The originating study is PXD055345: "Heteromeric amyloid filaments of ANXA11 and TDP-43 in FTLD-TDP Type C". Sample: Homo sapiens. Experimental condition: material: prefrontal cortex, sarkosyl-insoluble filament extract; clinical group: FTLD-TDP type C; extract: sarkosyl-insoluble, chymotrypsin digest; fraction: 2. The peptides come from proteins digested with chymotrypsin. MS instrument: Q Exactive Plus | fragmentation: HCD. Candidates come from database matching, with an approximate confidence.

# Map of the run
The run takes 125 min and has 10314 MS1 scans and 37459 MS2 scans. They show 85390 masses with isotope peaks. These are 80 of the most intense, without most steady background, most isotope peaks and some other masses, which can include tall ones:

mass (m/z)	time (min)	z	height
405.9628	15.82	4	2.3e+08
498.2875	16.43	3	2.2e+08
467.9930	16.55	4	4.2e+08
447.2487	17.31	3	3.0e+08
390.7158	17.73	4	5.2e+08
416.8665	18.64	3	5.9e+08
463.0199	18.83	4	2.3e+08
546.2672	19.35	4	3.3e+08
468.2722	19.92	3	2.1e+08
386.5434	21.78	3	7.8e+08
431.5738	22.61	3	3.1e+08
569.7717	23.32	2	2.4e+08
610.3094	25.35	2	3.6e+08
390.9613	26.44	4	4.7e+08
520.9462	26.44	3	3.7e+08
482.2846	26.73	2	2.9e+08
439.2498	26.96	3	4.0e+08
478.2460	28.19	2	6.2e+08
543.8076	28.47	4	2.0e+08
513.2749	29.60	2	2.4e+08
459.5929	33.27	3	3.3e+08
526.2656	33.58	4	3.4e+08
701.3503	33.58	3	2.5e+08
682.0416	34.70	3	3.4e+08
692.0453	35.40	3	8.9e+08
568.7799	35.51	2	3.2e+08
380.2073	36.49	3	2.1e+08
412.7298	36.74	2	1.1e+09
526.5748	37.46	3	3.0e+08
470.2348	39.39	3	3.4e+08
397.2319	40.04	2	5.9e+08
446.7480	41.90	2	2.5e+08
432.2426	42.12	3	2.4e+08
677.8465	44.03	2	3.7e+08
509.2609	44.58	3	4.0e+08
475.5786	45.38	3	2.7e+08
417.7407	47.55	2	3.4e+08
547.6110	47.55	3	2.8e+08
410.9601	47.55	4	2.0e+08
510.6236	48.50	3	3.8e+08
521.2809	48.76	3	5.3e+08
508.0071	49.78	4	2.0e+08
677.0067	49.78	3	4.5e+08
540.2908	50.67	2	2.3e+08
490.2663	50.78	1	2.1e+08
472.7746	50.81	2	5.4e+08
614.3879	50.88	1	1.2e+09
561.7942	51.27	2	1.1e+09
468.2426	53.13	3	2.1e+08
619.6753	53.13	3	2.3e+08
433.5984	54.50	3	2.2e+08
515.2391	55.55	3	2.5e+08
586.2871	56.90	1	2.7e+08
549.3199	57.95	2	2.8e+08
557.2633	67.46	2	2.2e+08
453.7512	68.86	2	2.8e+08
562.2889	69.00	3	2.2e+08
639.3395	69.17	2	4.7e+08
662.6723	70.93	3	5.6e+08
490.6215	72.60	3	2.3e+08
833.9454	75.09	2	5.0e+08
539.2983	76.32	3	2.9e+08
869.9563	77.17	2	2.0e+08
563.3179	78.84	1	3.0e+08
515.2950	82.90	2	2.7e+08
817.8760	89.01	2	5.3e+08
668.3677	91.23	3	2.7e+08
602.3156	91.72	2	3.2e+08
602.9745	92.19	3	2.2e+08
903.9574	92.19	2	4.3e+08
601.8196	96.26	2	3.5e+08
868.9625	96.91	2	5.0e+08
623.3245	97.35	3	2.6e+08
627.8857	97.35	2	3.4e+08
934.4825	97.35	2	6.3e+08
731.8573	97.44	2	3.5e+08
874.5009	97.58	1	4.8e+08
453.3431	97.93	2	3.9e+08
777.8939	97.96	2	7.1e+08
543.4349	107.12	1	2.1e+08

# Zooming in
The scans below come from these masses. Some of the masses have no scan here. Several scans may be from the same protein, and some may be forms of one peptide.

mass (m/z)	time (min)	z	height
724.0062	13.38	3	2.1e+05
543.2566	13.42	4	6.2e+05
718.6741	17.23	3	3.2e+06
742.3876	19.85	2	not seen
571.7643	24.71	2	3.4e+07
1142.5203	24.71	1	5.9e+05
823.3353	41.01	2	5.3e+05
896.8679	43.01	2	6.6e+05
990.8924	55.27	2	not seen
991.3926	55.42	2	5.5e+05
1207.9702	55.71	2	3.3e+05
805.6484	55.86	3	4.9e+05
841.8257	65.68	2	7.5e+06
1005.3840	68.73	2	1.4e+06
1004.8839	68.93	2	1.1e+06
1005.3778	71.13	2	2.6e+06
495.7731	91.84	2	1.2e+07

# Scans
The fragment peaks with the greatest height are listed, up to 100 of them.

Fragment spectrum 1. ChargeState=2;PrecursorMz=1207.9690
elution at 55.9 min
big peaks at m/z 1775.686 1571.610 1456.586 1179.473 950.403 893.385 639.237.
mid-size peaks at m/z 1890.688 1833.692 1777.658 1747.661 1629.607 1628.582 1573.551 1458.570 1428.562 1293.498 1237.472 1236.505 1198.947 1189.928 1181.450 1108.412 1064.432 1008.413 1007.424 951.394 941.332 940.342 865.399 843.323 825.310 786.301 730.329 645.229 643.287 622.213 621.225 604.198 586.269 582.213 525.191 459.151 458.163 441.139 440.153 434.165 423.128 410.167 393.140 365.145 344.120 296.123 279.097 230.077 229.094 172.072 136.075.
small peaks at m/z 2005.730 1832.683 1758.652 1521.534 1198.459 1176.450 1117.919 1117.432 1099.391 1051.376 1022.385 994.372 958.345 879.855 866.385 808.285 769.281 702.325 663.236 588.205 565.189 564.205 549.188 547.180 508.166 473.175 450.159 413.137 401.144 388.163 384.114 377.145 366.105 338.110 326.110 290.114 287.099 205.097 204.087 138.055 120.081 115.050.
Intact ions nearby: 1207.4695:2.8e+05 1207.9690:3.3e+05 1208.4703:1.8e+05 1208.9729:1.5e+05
Candidate: GGGGGGSRGSYGGGDGGYN[Deamidated]GFGGDGGNY picked at isotope +1
Confidence in the match: highly likely
Protein: Heterogeneous nuclear ribonucleoprotein A3 (HNRNPA3, P51991)
Peak assignments:
- b(2), 115.05
- imm(F), 120.08
- imm(Y), 136.08
- b(3), 172.07
- GF internal, 205.10
- b(4), 229.09
- GGD internal, 230.08
- y(2)-NH3, 279.10
- GGGD internal, 287.10
- y(2), 296.12
- DGGN internal, 344.12
- GSYG internal, 365.15
- N[Deamidated]GFG internal, 377.15
- y(4)-NH3, 393.14
- y(4), 410.17
- y(5)-NH3, 508.17
- y(5), 525.19
- y(6)-H2O, 564.21
- y(6)-NH3, 565.19
- y(6), 582.21
- b(8), 586.27
- y(7)-H2O, 621.23
- y(7)-NH3, 622.21
- y(7), 639.24
- b(9), 643.29
- a(10), 702.33
- b(10), 730.33
- y(8)-NH3, 769.28
- y(8), 786.30
- y(9)-H2O, 825.31
- y(9), 843.32
- b(21)-NH3²⁺, 879.86
- b(11), 893.39
- y(10)-H2O, 940.34
- y(10)-NH3, 941.33
- b(12), 950.40
- y(10), 958.35
- b(24)-NH3²⁺, 994.37
- b(13), 1007.42
- b(25)-H2O²⁺, 1022.39
- b(14), 1064.43
- b(27)-NH3²⁺, 1108.41
- b(15), 1179.47
- p-H2O²⁺, 1198.46
- p-NH3²⁺, 1198.95
- b(16), 1236.51
- b(17), 1293.50
- b(18), 1456.59
- y(17), 1521.53
- b(19), 1571.61
- b(21)-NH3, 1758.65
- b(21), 1775.69

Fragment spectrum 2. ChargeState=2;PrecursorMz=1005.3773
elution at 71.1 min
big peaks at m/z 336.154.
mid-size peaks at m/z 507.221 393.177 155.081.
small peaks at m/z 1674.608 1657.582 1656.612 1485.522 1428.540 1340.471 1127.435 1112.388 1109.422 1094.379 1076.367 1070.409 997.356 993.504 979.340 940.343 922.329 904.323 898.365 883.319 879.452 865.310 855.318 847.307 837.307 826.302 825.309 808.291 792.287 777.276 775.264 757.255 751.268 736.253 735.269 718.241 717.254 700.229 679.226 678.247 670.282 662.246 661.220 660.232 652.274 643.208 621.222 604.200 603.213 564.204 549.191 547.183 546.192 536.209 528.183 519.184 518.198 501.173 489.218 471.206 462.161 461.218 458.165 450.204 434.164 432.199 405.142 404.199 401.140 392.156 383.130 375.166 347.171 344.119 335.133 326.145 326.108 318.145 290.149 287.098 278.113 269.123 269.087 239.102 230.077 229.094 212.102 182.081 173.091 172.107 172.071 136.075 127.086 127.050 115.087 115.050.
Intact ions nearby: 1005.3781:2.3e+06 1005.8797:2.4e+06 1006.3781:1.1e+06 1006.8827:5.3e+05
Candidate: GGGDGGYN[Deamidated]GFGGDGGNYGGGPGY
Confidence in the match: about even
Protein: Heterogeneous nuclear ribonucleoprotein A3 (HNRNPA3, P51991), if the peptide is right
Peak assignments:
- b(2), 115.05
- GP-CO internal, 127.09
- imm(Y), 136.08
- GP internal, 155.08
- b(3), 172.07
- y(1), 182.08
- GGP internal, 212.10
- GGN internal, 229.09
- GGD internal, 230.08
- y(2), 239.10
- b(4)-H2O, 269.09
- GGGP internal, 269.12
- NY internal, 278.11
- b(4), 287.10
- y(3)-H2O, 318.15
- b(5)-H2O, 326.11
- GNY internal, 335.13
- y(3), 336.15
- b(5), 344.12
- y(4)-H2O, 375.17
- b(6)-H2O, 383.13
- GGNY internal, 392.16
- y(4), 393.18
- b(6), 401.14
- y(6), 507.22
- a(7), 536.21
- b(7)-H2O, 546.19
- b(7), 564.20
- b(8)-H2O, 661.22
- y(7), 670.28
- b(8), 679.23
- b(9)-H2O, 718.24
- b(9), 736.25
- b(10)-H2O, 865.31
- b(10), 883.32
- y(10), 898.37
- b(11)-H2O, 922.33
- b(11), 940.34
- b(12)-H2O, 979.34
- b(12), 997.36
- y(12), 1070.41
- b(13)-H2O, 1094.38
- y(13)-H2O, 1109.42
- b(13), 1112.39
- y(13), 1127.44
- b(16), 1340.47
- y(16)-H2O, 1428.54
- b(17)-H2O, 1485.52
- b(20)-NH3, 1657.58
- b(20), 1674.61

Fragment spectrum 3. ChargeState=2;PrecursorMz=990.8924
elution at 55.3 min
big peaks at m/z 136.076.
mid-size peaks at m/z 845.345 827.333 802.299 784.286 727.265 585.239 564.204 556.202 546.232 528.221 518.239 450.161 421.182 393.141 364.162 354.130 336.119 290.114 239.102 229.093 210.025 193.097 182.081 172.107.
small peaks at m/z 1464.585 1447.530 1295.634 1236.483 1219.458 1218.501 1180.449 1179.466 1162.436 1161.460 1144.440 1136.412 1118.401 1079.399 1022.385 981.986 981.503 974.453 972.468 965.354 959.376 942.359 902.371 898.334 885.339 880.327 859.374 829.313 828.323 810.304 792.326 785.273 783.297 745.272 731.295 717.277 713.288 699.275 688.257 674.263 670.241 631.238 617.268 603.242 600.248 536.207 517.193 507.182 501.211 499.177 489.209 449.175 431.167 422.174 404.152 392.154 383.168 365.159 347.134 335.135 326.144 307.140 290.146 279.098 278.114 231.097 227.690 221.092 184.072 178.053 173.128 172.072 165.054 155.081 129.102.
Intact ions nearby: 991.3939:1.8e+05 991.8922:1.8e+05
Candidate: GGGGPGYGNQGGGYGGGGGYDGY
Confidence in the match: almost certain
Protein: Heterogeneous nuclear ribonucleoprotein A3 (HNRNPA3, P51991)
Peak assignments:
- imm(Y), 136.08
- GP internal, 155.08
- b(3), 172.07
- y(1), 182.08
- y(2)-H2O, 221.09
- b(4), 229.09
- y(2), 239.10
- GYG internal, 278.11
- YD internal, 279.10
- b(5), 326.14
- YGN internal, 335.14
- y(3)-H2O, 336.12
- y(3), 354.13
- b(6)-H2O, 365.16
- b(6), 383.17
- GYGN internal, 392.15
- GGYD internal, 393.14
- PGYGN internal, 489.21
- y(4)-H2O, 499.18
- y(4), 517.19
- b(7)-H2O, 528.22
- b(7), 546.23
- y(5)-H2O, 556.20
- b(8)-H2O, 585.24
- b(8), 603.24
- PGYGNQ internal, 617.27
- y(6), 631.24
- y(7)-H2O, 670.24
- y(7), 688.26
- b(9)-H2O, 699.28
- y(8)-H2O, 727.27
- y(8), 745.27
- y(9)-H2O, 784.29
- y(9), 802.30
- b(10)-H2O, 827.33
- b(10)-NH3, 828.32
- b(10), 845.35
- b(11)-NH3, 885.34
- b(11), 902.37
- b(12)-NH3, 942.36
- y(10), 965.35
- y(11), 1022.39
- y(12), 1079.40
- y(13)-H2O, 1118.40
- y(13), 1136.41
- b(14)-H2O, 1161.46
- b(14)-NH3, 1162.44
- b(14), 1179.47
- b(15)-H2O, 1218.50
- b(15)-NH3, 1219.46
- b(15), 1236.48
- b(19), 1464.59

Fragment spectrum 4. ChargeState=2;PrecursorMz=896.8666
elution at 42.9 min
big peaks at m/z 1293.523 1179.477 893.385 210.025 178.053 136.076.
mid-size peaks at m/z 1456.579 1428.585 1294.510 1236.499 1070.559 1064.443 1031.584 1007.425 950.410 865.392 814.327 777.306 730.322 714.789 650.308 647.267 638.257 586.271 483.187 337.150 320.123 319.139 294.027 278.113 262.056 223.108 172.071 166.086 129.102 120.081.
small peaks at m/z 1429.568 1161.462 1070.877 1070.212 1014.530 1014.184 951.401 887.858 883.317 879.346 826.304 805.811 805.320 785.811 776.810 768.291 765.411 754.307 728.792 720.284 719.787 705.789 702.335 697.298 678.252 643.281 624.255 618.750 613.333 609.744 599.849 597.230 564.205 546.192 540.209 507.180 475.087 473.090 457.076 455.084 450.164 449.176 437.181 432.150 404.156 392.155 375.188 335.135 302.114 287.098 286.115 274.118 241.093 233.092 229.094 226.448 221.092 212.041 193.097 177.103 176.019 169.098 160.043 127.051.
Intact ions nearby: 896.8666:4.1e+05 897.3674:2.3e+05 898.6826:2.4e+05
Candidate: GGGGGGSRGSYGGGDGGYNGF
Confidence in the match: almost certain
Protein: Heterogeneous nuclear ribonucleoprotein A3 (HNRNPA3, P51991)
Peak assignments:
- imm(F), 120.08
- imm(Y), 136.08
- y(1), 166.09
- b(3), 172.07
- YG-CO internal, 193.10
- YG internal, 221.09
- y(2), 223.11
- b(4), 229.09
- YN internal, 278.11
- b(5), 286.12
- GGGD internal, 287.10
- y(3)-H2O, 319.14
- y(3)-NH3, 320.12
- GYN internal, 335.14
- y(3), 337.15
- GGYN internal, 392.16
- y(4)-NH3, 483.19
- y(5)-NH3, 540.21
- b(8), 586.27
- y(6)-NH3, 597.23
- b(16)-H2O²⁺, 609.74
- b(16)²⁺, 618.75
- b(17)-H2O²⁺, 638.26
- b(9), 643.28
- b(17)²⁺, 647.27
- b(18)-H2O²⁺, 719.79
- b(18)-NH3²⁺, 720.28
- b(18)²⁺, 728.79
- b(10), 730.32
- y(16)²⁺, 754.31
- y(8)-H2O, 768.29
- b(19)-H2O²⁺, 776.81
- b(19)-NH3²⁺, 777.31
- b(19)²⁺, 785.81
- b(20)-H2O²⁺, 805.32
- b(20)-NH3²⁺, 805.81
- b(20)²⁺, 814.33
- y(9)-NH3, 826.30
- a(11), 865.39
- y(10)-NH3, 883.32
- p-H2O²⁺, 887.86
- b(11), 893.39
- b(12), 950.41
- b(13), 1007.43
- b(14), 1064.44
- b(15)-H2O, 1161.46
- b(15), 1179.48
- b(16), 1236.50
- b(17), 1293.52
- a(18), 1428.59
- b(18), 1456.58

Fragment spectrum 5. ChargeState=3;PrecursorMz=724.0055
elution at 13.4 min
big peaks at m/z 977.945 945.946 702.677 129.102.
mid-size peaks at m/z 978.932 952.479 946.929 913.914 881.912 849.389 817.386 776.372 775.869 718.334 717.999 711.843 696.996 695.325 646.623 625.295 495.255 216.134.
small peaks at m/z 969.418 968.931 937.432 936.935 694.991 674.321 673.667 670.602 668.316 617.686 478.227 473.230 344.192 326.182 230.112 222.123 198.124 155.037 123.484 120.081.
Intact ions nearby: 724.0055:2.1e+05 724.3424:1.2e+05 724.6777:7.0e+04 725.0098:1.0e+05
Candidate: SKQEM[Oxidation]QSAGSQRGR[Dimethyl]GGGSGNF
Confidence in the match: less likely
Other candidates: SKQEM[Oxidation]QSAGSQR[Dimethyl]GRGGGSGNF [less likely]
Same sequence; the site is what is uncertain.
Protein: Heterogeneous nuclear ribonucleoprotein A3 (HNRNPA3, P51991), if the peptide is right
Peak assignments (best match):
- imm(F), 120.08
- b(2)-H2O, 198.12
- b(2), 216.13
- b(3)-H2O, 326.18
- b(3), 344.19
- b(4), 473.23
- y(14)²⁺, 668.32
- y(20)³⁺, 694.99
- y(20)³⁺ 13C, 695.33
- y(15)²⁺, 711.84
- p-H2O³⁺, 718.00
- p-NH3³⁺, 718.33
- y(16)²⁺, 775.87
- y(16)²⁺ 13C, 776.37
- y(17)-CH4SO²⁺, 817.39
- y(17)²⁺, 849.39
- y(18)-CH4SO²⁺, 881.91
- y(18)²⁺, 913.91
- b(19)-H2O²⁺, 936.94
- b(19)-NH3²⁺, 937.43
- b(19)²⁺, 945.95
- y(19)-H2O²⁺, 968.93
- y(19)-NH3²⁺, 969.42
- y(19)²⁺, 977.95

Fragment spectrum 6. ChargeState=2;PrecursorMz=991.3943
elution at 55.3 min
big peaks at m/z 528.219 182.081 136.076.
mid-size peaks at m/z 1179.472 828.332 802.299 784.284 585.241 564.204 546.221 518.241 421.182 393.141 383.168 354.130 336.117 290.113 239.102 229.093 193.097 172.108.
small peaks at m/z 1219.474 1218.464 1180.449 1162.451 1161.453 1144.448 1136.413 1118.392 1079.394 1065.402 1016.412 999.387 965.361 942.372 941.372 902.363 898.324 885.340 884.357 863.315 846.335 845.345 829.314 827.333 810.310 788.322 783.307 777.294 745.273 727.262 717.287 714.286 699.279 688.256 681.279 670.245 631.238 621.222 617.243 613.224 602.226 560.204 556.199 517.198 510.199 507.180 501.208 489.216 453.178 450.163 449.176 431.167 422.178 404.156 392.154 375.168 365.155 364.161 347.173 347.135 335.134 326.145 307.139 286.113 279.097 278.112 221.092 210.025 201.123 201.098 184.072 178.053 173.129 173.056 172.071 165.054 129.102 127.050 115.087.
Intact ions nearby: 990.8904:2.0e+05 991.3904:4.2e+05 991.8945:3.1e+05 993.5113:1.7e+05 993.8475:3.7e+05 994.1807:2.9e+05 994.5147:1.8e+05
Candidate: GGGGPGYGNQGGGYGGGGGYDGY picked at isotope +1
Confidence in the match: almost certain
Protein: Heterogeneous nuclear ribonucleoprotein A3 (HNRNPA3, P51991)
Peak assignments:
- imm(Y), 136.08
- b(3), 172.07
- DG internal, 173.06
- y(1), 182.08
- a(4), 201.10
- y(2)-H2O, 221.09
- b(4), 229.09
- y(2), 239.10
- GYG internal, 278.11
- YD internal, 279.10
- b(5), 326.15
- YGN internal, 335.13
- y(3)-H2O, 336.12
- y(3), 354.13
- b(6)-H2O, 365.16
- GPGY internal, 375.17
- b(6), 383.17
- GYGN internal, 392.15
- GGYD internal, 393.14
- y(4), 517.20
- b(7)-H2O, 528.22
- b(7), 546.22
- y(5)-H2O, 556.20
- b(8)-H2O, 585.24
- y(6)-H2O, 613.22
- y(6), 631.24
- y(7)-H2O, 670.25
- y(7), 688.26
- b(9)-H2O, 699.28
- b(9), 717.29
- y(8)-H2O, 727.26
- y(8), 745.27
- y(9)-H2O, 784.28
- y(9), 802.30
- b(10)-H2O, 827.33
- b(10)-NH3, 828.33
- b(10), 845.35
- b(11)-H2O, 884.36
- b(11)-NH3, 885.34
- b(11), 902.36
- b(12)-H2O, 941.37
- b(12)-NH3, 942.37
- y(10), 965.36
- b(13)-NH3, 999.39
- b(13), 1016.41
- y(12), 1079.39
- y(13), 1136.41
- b(14)-H2O, 1161.45
- b(14)-NH3, 1162.45
- b(14), 1179.47
- b(15)-NH3, 1219.47

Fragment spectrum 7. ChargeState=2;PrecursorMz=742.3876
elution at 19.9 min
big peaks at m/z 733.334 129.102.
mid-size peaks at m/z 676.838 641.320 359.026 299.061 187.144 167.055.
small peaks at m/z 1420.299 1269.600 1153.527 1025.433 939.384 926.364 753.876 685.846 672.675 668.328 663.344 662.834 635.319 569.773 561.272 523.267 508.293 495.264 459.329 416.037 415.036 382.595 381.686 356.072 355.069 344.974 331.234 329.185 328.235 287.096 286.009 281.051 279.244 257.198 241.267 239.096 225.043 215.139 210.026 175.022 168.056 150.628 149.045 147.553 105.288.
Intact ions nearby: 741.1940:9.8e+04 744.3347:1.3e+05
Candidate: TINGHNC[Carbamidomethyl]EVKKAL
Confidence in the match: almost certain
Protein: Heterogeneous nuclear ribonucleoprotein A3 (HNRNPA3, P51991)
Peak assignments:
- a(2), 187.14
- b(2), 215.14
- KKA internal, 328.24
- b(3), 329.19
- y(3), 331.23
- y(4), 459.33
- a(5), 495.26
- b(5), 523.27
- y(11)²⁺, 635.32
- b(11)²⁺, 641.32
- b(12)-NH3²⁺, 668.33
- b(12)²⁺, 676.84
- b(8), 926.36
- b(9), 1025.43
- b(10), 1153.53

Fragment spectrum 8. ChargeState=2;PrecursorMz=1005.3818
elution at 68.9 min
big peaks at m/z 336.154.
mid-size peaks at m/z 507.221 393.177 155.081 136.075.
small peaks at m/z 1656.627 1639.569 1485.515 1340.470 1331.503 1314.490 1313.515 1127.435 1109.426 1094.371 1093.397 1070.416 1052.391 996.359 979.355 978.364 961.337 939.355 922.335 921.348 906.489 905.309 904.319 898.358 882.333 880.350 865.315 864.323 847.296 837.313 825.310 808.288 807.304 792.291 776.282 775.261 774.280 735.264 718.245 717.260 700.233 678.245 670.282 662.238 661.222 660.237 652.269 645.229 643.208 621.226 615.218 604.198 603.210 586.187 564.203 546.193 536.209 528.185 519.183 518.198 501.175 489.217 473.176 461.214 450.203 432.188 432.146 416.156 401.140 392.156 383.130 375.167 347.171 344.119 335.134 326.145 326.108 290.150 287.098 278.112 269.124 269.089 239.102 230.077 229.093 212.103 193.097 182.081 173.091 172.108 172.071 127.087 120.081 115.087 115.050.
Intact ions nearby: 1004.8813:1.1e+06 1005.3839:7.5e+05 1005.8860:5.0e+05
Candidate: GGGDGGYNGFGGDGGNYGGGPGY picked at isotope +1
Confidence in the match: highly likely
Protein: Heterogeneous nuclear ribonucleoprotein A3 (HNRNPA3, P51991)
Peak assignments:
- b(2), 115.05
- imm(F), 120.08
- GP-CO internal, 127.09
- imm(Y), 136.08
- GP internal, 155.08
- b(3), 172.07
- y(1), 182.08
- GGP internal, 212.10
- GGN internal, 229.09
- GGD internal, 230.08
- y(2), 239.10
- b(4)-H2O, 269.09
- GGGP internal, 269.12
- YN internal, 278.11
- b(4), 287.10
- b(5)-H2O, 326.11
- GYN internal, 335.13
- y(3), 336.15
- b(5), 344.12
- y(4)-H2O, 375.17
- b(6)-H2O, 383.13
- GGYN internal, 392.16
- y(4), 393.18
- b(6), 401.14
- y(5), 450.20
- y(6), 507.22
- a(7), 536.21
- b(7)-H2O, 546.19
- b(7), 564.20
- b(8)-H2O, 660.24
- b(8)-NH3, 661.22
- y(7), 670.28
- b(8), 678.25
- b(9)-H2O, 717.26
- b(9)-NH3, 718.25
- b(9), 735.26
- b(10)-H2O, 864.32
- b(10)-NH3, 865.32
- b(10), 882.33
- y(10), 898.36
- b(11)-H2O, 921.35
- b(11)-NH3, 922.34
- b(11), 939.36
- b(12)-H2O, 978.36
- b(12)-NH3, 979.36
- y(12), 1070.42
- b(13)-H2O, 1093.40
- b(13)-NH3, 1094.37
- y(13)-H2O, 1109.43
- y(13), 1127.44
- y(15)-H2O, 1313.52
- y(15)-NH3, 1314.49
- b(17)-NH3, 1485.52

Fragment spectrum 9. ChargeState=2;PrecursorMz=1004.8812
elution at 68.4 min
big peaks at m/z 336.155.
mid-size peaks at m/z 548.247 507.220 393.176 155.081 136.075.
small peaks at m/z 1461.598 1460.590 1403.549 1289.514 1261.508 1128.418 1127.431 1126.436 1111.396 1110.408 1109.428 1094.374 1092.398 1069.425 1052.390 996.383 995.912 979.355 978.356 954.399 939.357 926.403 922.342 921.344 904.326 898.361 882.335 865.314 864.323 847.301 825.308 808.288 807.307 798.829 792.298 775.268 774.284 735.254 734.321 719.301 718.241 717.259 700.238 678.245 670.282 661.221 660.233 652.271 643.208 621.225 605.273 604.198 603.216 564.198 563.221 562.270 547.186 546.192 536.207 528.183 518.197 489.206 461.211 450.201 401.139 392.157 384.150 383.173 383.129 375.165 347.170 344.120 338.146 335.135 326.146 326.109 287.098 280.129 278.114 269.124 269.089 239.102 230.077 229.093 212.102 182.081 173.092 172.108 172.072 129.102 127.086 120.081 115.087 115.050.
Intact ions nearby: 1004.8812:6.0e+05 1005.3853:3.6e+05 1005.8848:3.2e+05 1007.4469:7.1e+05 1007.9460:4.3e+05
Candidate: GGGDGGYNGFGGDGGNYGGGPGY
Confidence in the match: highly likely
Protein: Heterogeneous nuclear ribonucleoprotein A3 (HNRNPA3, P51991)
Peak assignments:
- b(2), 115.05
- imm(F), 120.08
- GP-CO internal, 127.09
- imm(Y), 136.08
- GP internal, 155.08
- b(3), 172.07
- y(1), 182.08
- GGP internal, 212.10
- GGN internal, 229.09
- GGD internal, 230.08
- y(2), 239.10
- b(4)-H2O, 269.09
- GGGP internal, 269.12
- YN internal, 278.11
- b(4), 287.10
- b(5)-H2O, 326.11
- GYN internal, 335.14
- y(3), 336.16
- b(5), 344.12
- y(4)-H2O, 375.17
- b(6)-H2O, 383.13
- GGYN internal, 392.16
- y(4), 393.18
- b(6), 401.14
- y(5), 450.20
- y(6), 507.22
- a(7), 536.21
- b(7)-H2O, 546.19
- b(7), 564.20
- b(8)-H2O, 660.23
- b(8)-NH3, 661.22
- y(7), 670.28
- b(8), 678.25
- b(9)-H2O, 717.26
- b(9)-NH3, 718.24
- b(10)-H2O, 864.32
- b(10)-NH3, 865.31
- b(10), 882.34
- y(10), 898.36
- b(11)-H2O, 921.34
- b(11), 939.36
- b(12)-NH3, 979.36
- b(12), 996.38
- b(13)-NH3, 1094.37
- y(13)-H2O, 1109.43
- y(13)-NH3, 1110.41
- b(13), 1111.40
- y(13), 1127.43

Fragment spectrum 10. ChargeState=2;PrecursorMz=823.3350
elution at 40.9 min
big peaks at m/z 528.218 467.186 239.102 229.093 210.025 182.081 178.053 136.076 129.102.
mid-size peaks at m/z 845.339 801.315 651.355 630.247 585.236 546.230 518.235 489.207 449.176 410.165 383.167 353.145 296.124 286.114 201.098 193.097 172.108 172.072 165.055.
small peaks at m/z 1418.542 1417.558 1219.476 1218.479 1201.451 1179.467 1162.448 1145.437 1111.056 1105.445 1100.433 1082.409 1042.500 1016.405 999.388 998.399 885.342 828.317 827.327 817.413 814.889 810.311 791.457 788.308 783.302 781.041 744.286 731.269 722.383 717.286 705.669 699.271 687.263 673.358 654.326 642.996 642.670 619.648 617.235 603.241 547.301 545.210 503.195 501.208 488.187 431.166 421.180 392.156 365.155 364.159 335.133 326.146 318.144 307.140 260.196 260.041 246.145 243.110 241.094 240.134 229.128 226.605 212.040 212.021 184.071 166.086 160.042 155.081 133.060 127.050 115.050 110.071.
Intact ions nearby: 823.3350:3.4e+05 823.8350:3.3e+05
Against scan 3, this peptide measures about 335.11 Da lighter. Recurring here: that scan's b(5), b(6), b(7), b(8), b(10), b(14), y(1) and y(2). Shifted by that mass: scan 3's y(6) to 296.12 (y(3) here), y(7) to 353.15 (y(4) here), y(8) to 410.17 (y(5) here), y(9) to 467.19 (y(6) here), y(10) to 630.25 (y(7) here).
Candidate: GGGGPGYGNQGGGYGGGGGY
Confidence in the match: almost certain
Protein: Heterogeneous nuclear ribonucleoprotein A3 (HNRNPA3, P51991)
Peak assignments:
- b(2), 115.05
- imm(Y), 136.08
- GP internal, 155.08
- b(3), 172.07
- y(1), 182.08
- a(4), 201.10
- b(4), 229.09
- y(2), 239.10
- NQ internal, 243.11
- y(3), 296.12
- PGY internal, 318.14
- b(5), 326.15
- y(4)-H2O, 335.13
- y(4), 353.15
- b(6)-H2O, 365.16
- b(6), 383.17
- GYGN internal, 392.16
- y(5), 410.17
- y(6), 467.19
- PGYGN internal, 489.21
- a(7), 518.24
- b(7)-H2O, 528.22
- b(7), 546.23
- b(8)-H2O, 585.24
- b(8), 603.24
- y(7), 630.25
- y(8), 687.26
- b(9)-H2O, 699.27
- b(9), 717.29
- y(9), 744.29
- y(10), 801.32
- b(10)-H2O, 827.33
- b(10)-NH3, 828.32
- b(10), 845.34
- b(11)-NH3, 885.34
- b(13)-H2O, 998.40
- b(13)-NH3, 999.39
- b(13), 1016.41
- y(13), 1100.43
- b(14)-NH3, 1162.45
- b(14), 1179.47
- b(15)-H2O, 1218.48
- b(15)-NH3, 1219.48
- y(16), 1417.56

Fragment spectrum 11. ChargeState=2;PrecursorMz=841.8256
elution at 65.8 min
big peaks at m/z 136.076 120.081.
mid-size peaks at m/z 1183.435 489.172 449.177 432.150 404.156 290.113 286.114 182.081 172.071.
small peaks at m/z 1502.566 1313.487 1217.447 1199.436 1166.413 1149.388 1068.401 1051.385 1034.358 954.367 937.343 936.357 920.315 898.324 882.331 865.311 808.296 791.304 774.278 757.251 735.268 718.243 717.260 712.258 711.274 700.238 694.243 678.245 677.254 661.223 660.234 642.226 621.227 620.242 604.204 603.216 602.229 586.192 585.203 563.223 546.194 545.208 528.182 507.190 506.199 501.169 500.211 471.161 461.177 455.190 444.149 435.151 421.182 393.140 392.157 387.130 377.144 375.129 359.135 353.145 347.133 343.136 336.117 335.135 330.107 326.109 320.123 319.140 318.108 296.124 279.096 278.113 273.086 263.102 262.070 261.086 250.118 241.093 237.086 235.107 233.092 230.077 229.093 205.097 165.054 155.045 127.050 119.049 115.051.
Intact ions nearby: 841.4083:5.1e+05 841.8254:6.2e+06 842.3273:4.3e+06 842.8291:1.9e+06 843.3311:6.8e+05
Candidate: GGGNYGGGGNYNDFGNY
Confidence in the match: almost certain
Protein: Heterogeneous nuclear ribonucleoprotein A3 (HNRNPA3, P51991)
Peak assignments:
- b(2), 115.05
- imm(F), 120.08
- imm(Y), 136.08
- b(3), 172.07
- y(1), 182.08
- FG internal, 205.10
- GGN internal, 229.09
- ND internal, 230.08
- DF-CO internal, 235.11
- DF internal, 263.10
- y(2)-H2O, 278.11
- y(2)-NH3, 279.10
- b(4), 286.11
- y(2), 296.12
- FGN internal, 319.14
- DFG internal, 320.12
- y(3)-H2O, 335.14
- y(3)-NH3, 336.12
- y(3), 353.15
- NDF internal, 377.14
- NYN internal, 392.16
- YND internal, 393.14
- a(5), 421.18
- b(5)-NH3, 432.15
- b(5), 449.18
- b(6)-NH3, 489.17
- y(4), 500.21
- b(6), 506.20
- b(7)-H2O, 545.21
- b(7)-NH3, 546.19
- b(7), 563.22
- b(8)-H2O, 602.23
- b(8)-NH3, 603.22
- b(8), 620.24
- b(9)-NH3, 660.23
- b(9), 677.25
- y(6)-H2O, 711.27
- y(6)-NH3, 712.26
- b(10)-NH3, 774.28
- b(10), 791.30
- b(11)-H2O, 936.36
- b(11)-NH3, 937.34
- b(11), 954.37
- b(12)-NH3, 1051.39
- b(12), 1068.40
- b(13)-NH3, 1166.41
- b(13), 1183.44
- y(12)-NH3, 1217.45
- b(14)-NH3, 1313.49

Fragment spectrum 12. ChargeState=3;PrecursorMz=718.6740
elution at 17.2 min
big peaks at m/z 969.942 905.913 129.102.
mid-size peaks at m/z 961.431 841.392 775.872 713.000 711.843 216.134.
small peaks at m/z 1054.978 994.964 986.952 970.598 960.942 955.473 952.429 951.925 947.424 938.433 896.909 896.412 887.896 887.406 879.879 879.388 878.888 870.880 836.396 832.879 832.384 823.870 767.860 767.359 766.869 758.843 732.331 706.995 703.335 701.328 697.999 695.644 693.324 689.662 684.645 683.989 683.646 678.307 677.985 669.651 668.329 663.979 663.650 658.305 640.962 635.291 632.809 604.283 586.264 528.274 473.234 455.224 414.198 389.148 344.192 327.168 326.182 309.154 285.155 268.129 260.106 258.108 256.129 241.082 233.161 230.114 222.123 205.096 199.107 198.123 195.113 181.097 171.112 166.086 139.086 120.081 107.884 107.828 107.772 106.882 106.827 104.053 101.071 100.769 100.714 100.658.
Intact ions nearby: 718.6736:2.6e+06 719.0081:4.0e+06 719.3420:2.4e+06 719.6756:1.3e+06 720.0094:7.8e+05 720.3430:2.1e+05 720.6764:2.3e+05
Candidate: SKQEMQSAGSQRGR[Dimethyl]GGGSGNF
Confidence in the match: more likely than not
Other candidates: SKQEMQSAGSQR[Dimethyl]GRGGGSGNF [less likely]
Same sequence; the site is what is uncertain.
Protein: Heterogeneous nuclear ribonucleoprotein A3 (HNRNPA3, P51991), if the peptide is right
Peak assignments (best match):
- imm(Q), 101.07
- imm(M), 104.05
- imm(F), 120.08
- y(1), 166.09
- b(2)-H2O, 198.12
- b(2)-NH3, 199.11
- b(2), 216.13
- QE-CO internal, 230.11
- QE internal, 258.11
- MQ internal, 260.11
- b(3)-H2O, 326.18
- b(3)-NH3, 327.17
- b(3), 344.19
- QEM internal, 389.15
- b(4)-H2O, 455.22
- b(4), 473.23
- b(5)-H2O, 586.26
- y(13)²⁺, 632.81
- y(14)²⁺, 668.33
- y(20)³⁺, 689.66
- y(15)-NH3²⁺, 703.34
- y(15)²⁺, 711.84
- p-NH3³⁺, 713.00
- b(6), 732.33
- y(16)-H2O²⁺, 766.87
- y(16)-NH3²⁺, 767.36
- y(16)-NH3²⁺ 13C, 767.86
- y(16)²⁺, 775.87
- y(17)-H2O²⁺, 832.38
- y(17)-NH3²⁺, 832.88
- y(9), 836.40
- y(17)²⁺, 841.39
- y(18)-H2O²⁺, 896.91
- y(18)²⁺, 905.91
- b(9), 947.42
- y(19)-H2O²⁺, 960.94
- y(19)-NH3²⁺, 961.43
- y(19)²⁺, 969.94
- b(20)²⁺, 994.96

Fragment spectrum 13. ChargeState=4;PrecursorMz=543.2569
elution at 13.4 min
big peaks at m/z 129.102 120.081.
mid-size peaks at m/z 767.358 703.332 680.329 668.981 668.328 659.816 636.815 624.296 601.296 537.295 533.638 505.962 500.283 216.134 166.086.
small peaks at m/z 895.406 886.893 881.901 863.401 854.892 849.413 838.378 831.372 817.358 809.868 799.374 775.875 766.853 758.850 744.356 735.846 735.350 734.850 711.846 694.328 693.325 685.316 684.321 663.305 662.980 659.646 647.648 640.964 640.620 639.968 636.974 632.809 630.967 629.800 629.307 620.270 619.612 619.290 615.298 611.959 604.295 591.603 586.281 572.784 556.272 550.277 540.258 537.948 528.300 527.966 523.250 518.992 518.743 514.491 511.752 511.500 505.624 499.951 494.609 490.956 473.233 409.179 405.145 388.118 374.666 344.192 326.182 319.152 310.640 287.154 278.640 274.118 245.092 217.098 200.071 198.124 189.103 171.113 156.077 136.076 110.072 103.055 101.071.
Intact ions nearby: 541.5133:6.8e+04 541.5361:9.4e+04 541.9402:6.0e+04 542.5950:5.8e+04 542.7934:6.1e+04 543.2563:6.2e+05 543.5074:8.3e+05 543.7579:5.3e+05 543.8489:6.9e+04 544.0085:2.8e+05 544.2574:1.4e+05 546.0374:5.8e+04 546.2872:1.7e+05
Candidate: SKQEM[Oxidation]QSAGSQRGR[Dimethyl]GGGSGNF
Confidence in the match: about even
Other candidates: SKQEM[Oxidation]QSAGSQR[Dimethyl]GRGGGSGNF [about even]
Same sequence; the site is what is uncertain.
Protein: Heterogeneous nuclear ribonucleoprotein A3 (HNRNPA3, P51991), if the peptide is right
Peak assignments (best match):
- imm(Q), 101.07
- imm(F), 120.08
- y(1), 166.09
- b(2)-H2O, 198.12
- b(2), 216.13
- b(5)²⁺, 310.64
- b(3)-H2O, 326.18
- b(3), 344.19
- b(6)²⁺, 374.67
- QEM[Oxidation] internal, 405.15
- b(7)-H2O²⁺, 409.18
- b(4), 473.23
- b(5)-CH4SO, 556.27
- y(12)²⁺, 604.30
- b(18)³⁺, 611.96
- b(5), 620.27
- y(13)-NH3²⁺, 624.30
- b(19)³⁺, 630.97
- y(13)²⁺, 632.81
- y(14)-NH3²⁺, 659.82
- y(14)²⁺, 668.33
- b(20)³⁺, 668.98
- y(15)-NH3²⁺, 703.33
- y(15)²⁺, 711.85
- y(16)-NH3²⁺, 767.36
- y(16)²⁺, 775.88
- b(7)-H2O, 817.36

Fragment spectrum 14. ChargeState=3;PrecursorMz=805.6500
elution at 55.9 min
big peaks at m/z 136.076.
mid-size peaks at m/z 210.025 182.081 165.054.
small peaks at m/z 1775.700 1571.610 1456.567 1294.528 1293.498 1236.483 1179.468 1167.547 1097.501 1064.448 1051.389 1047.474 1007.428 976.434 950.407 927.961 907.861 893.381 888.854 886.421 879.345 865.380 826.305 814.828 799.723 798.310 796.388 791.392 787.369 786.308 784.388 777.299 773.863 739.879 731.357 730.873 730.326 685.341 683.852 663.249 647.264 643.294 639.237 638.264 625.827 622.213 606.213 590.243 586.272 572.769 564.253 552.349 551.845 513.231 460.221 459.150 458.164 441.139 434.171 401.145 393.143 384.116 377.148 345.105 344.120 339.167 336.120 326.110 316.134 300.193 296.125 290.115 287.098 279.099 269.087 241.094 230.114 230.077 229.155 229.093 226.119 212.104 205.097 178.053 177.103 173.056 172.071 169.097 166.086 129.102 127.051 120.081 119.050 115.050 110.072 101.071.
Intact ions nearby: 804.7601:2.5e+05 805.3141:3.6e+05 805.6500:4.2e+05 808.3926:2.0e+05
Candidate: GGGGGGSRGSYGGGDGGYN[Deamidated]GFGGDGGNY picked at isotope +1
Confidence in the match: highly likely
Protein: Heterogeneous nuclear ribonucleoprotein A3 (HNRNPA3, P51991)
Peak assignments:
- b(2), 115.05
- imm(F), 120.08
- imm(Y), 136.08
- b(3), 172.07
- GD internal, 173.06
- GF-CO internal, 177.10
- y(1), 182.08
- GF internal, 205.10
- b(4), 229.09
- GGD internal, 230.08
- y(2)-NH3, 279.10
- GGGD internal, 287.10
- y(2), 296.13
- y(3)-NH3, 336.12
- DGGN internal, 344.12
- N[Deamidated]GFG internal, 377.15
- y(4)-NH3, 393.14
- b(8), 586.27
- b(15)²⁺, 590.24
- y(7)-NH3, 622.21
- b(17)-H2O²⁺, 638.26
- y(7), 639.24
- b(9), 643.29
- b(17)²⁺, 647.26
- b(10), 730.33
- b(19)-H2O²⁺, 777.30
- y(8), 786.31
- b(20)²⁺, 814.83
- y(9)-NH3, 826.31
- b(21)-H2O²⁺, 879.35
- b(11), 893.38
- b(22)-H2O²⁺, 907.86
- b(12), 950.41
- b(13), 1007.43
- b(26)-NH3²⁺, 1051.39
- b(14), 1064.45
- b(15), 1179.47
- b(16), 1236.48
- b(18), 1456.57
- b(19), 1571.61
- b(21), 1775.70

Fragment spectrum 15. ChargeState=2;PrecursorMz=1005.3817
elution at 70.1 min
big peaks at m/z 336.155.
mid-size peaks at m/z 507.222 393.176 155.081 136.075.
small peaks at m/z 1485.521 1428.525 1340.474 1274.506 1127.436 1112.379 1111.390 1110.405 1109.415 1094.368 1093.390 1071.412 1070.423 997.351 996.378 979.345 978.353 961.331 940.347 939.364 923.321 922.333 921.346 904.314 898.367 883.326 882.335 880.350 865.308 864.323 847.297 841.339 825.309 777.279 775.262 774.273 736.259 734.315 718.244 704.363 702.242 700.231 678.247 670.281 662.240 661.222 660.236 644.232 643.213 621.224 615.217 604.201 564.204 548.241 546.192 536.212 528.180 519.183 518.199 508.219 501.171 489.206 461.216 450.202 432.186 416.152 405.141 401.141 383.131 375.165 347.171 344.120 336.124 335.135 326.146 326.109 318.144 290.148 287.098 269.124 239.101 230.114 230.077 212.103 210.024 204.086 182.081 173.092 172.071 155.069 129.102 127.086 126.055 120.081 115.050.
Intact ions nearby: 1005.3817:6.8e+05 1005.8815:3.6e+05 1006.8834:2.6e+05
Candidate: GGGDGGYNGFGGDGGNYGGGPGY picked at isotope +1
Confidence in the match: less likely
Other candidates: GGGDGGYN[Deamidated]GFGGDGGNYGGGPGY [less likely]
The extra dalton could be deamidation or an isotope peak.
Protein: Heterogeneous nuclear ribonucleoprotein A3 (HNRNPA3, P51991), if the peptide is right
Peak assignments (best match):
- b(2), 115.05
- imm(F), 120.08
- GP-CO internal, 127.09
- imm(Y), 136.08
- GP internal, 155.08
- b(3), 172.07
- y(1), 182.08
- GGP internal, 212.10
- GGD internal, 230.08
- y(2), 239.10
- GGGP internal, 269.12
- b(4), 287.10
- y(3)-H2O, 318.14
- b(5)-H2O, 326.11
- GYN internal, 335.14
- y(3), 336.16
- b(5), 344.12
- y(4)-H2O, 375.17
- b(6)-H2O, 383.13
- y(4), 393.18
- b(6), 401.14
- y(5), 450.20
- y(6), 507.22
- a(7), 536.21
- b(7)-H2O, 546.19
- b(7), 564.20
- b(8)-H2O, 660.24
- b(8)-NH3, 661.22
- y(7), 670.28
- b(8), 678.25
- b(9)-NH3, 718.24
- y(9), 841.34
- b(10)-H2O, 864.32
- b(10)-NH3, 865.31
- b(10), 882.34
- y(10), 898.37
- b(11)-H2O, 921.35
- b(11)-NH3, 922.33
- b(11), 939.36
- b(12)-NH3, 979.35
- b(12), 996.38
- y(12), 1070.42
- b(13)-H2O, 1093.39
- y(13)-NH3, 1110.41
- y(13), 1127.44
- y(14), 1274.51
- b(17)-NH3, 1485.52

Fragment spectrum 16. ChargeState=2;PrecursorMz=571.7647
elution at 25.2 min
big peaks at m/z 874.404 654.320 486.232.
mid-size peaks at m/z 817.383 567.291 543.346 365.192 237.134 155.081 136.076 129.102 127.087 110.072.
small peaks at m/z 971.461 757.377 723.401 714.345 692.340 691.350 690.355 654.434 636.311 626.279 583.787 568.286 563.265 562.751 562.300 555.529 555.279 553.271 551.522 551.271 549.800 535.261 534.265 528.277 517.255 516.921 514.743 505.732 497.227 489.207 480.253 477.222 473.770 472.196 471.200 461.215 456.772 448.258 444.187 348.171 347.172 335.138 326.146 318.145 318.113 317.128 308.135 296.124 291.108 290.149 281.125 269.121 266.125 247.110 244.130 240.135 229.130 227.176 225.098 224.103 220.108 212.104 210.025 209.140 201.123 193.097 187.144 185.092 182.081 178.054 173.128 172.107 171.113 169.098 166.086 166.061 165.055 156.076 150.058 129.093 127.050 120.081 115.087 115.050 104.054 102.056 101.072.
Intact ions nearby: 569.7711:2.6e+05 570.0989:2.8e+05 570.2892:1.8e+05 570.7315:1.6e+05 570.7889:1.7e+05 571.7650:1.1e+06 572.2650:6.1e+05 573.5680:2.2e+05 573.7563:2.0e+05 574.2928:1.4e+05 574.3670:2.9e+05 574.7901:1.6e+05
Candidate: GGGPGYSSR[Dimethyl]GGY
Confidence in the match: highly likely
Protein: Heterogeneous nuclear ribonucleoprotein A3 (HNRNPA3, P51991)
Peak assignments:
- b(2), 115.05
- GP-CO internal, 127.09
- imm(Y), 136.08
- GP internal, 155.08
- y(1), 182.08
- GGP internal, 212.10
- b(4), 269.12
- y(3), 296.12
- b(5)-H2O, 308.14
- PGY internal, 318.15
- b(5), 326.15
- a(6), 461.22
- b(6)-H2O, 471.20
- y(4), 480.25
- y(9)²⁺, 486.23
- b(6), 489.21
- y(10)²⁺, 514.74
- y(5), 567.29
- y(6)-H2O, 636.31
- y(6), 654.32
- y(7), 817.38
- y(8), 874.40
- y(9), 971.46

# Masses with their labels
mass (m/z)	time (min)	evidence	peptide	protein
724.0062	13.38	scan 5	SKQEM[Oxidation]QSAGSQRGR[Dimethyl]GGGSGNF (only a guess)	HNRNPA3, if the peptide is right
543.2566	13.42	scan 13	SKQEM[Oxidation]QSAGSQRGR[Dimethyl]GGGSGNF (only a guess)	HNRNPA3, if the peptide is right
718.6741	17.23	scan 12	SKQEMQSAGSQRGR[Dimethyl]GGGSGNF (uncertain)	HNRNPA3, if the peptide is right
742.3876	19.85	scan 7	TINGHNC[Carbamidomethyl]EVKKAL	HNRNPA3
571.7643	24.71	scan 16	GGGPGYSSR[Dimethyl]GGY	HNRNPA3
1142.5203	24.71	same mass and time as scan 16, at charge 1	GGGPGYSSR[Dimethyl]GGY	HNRNPA3
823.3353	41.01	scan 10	GGGGPGYGNQGGGYGGGGGY	HNRNPA3
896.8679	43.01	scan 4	GGGGGGSRGSYGGGDGGYNGF	HNRNPA3
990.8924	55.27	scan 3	GGGGPGYGNQGGGYGGGGGYDGY	HNRNPA3
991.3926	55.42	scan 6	GGGGPGYGNQGGGYGGGGGYDGY picked at isotope +1	HNRNPA3
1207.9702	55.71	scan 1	GGGGGGSRGSYGGGDGGYN[Deamidated]GFGGDGGNY picked at isotope +1	HNRNPA3
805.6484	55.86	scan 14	GGGGGGSRGSYGGGDGGYN[Deamidated]GFGGDGGNY picked at isotope +1	HNRNPA3
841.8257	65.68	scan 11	GGGNYGGGGNYNDFGNY	HNRNPA3
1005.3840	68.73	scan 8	GGGDGGYNGFGGDGGNYGGGPGY picked at isotope +1	HNRNPA3
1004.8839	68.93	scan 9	GGGDGGYNGFGGDGGNYGGGPGY	HNRNPA3
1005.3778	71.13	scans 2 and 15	GGGDGGYN[Deamidated]GFGGDGGNYGGGPGY (uncertain)	HNRNPA3, if the peptide is right
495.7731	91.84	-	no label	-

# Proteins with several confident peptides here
- Scans 1, 3, 4, 6, 7, 8, 9, 10, 11, 14 and 16: 8 peptides of Heterogeneous nuclear ribonucleoprotein A3 (HNRNPA3, P51991). These scans cover residues 190-202, 250-312 and 319-335 of its 378 residues. Scans 2, 5, 12, 13 and 15 may belong here too.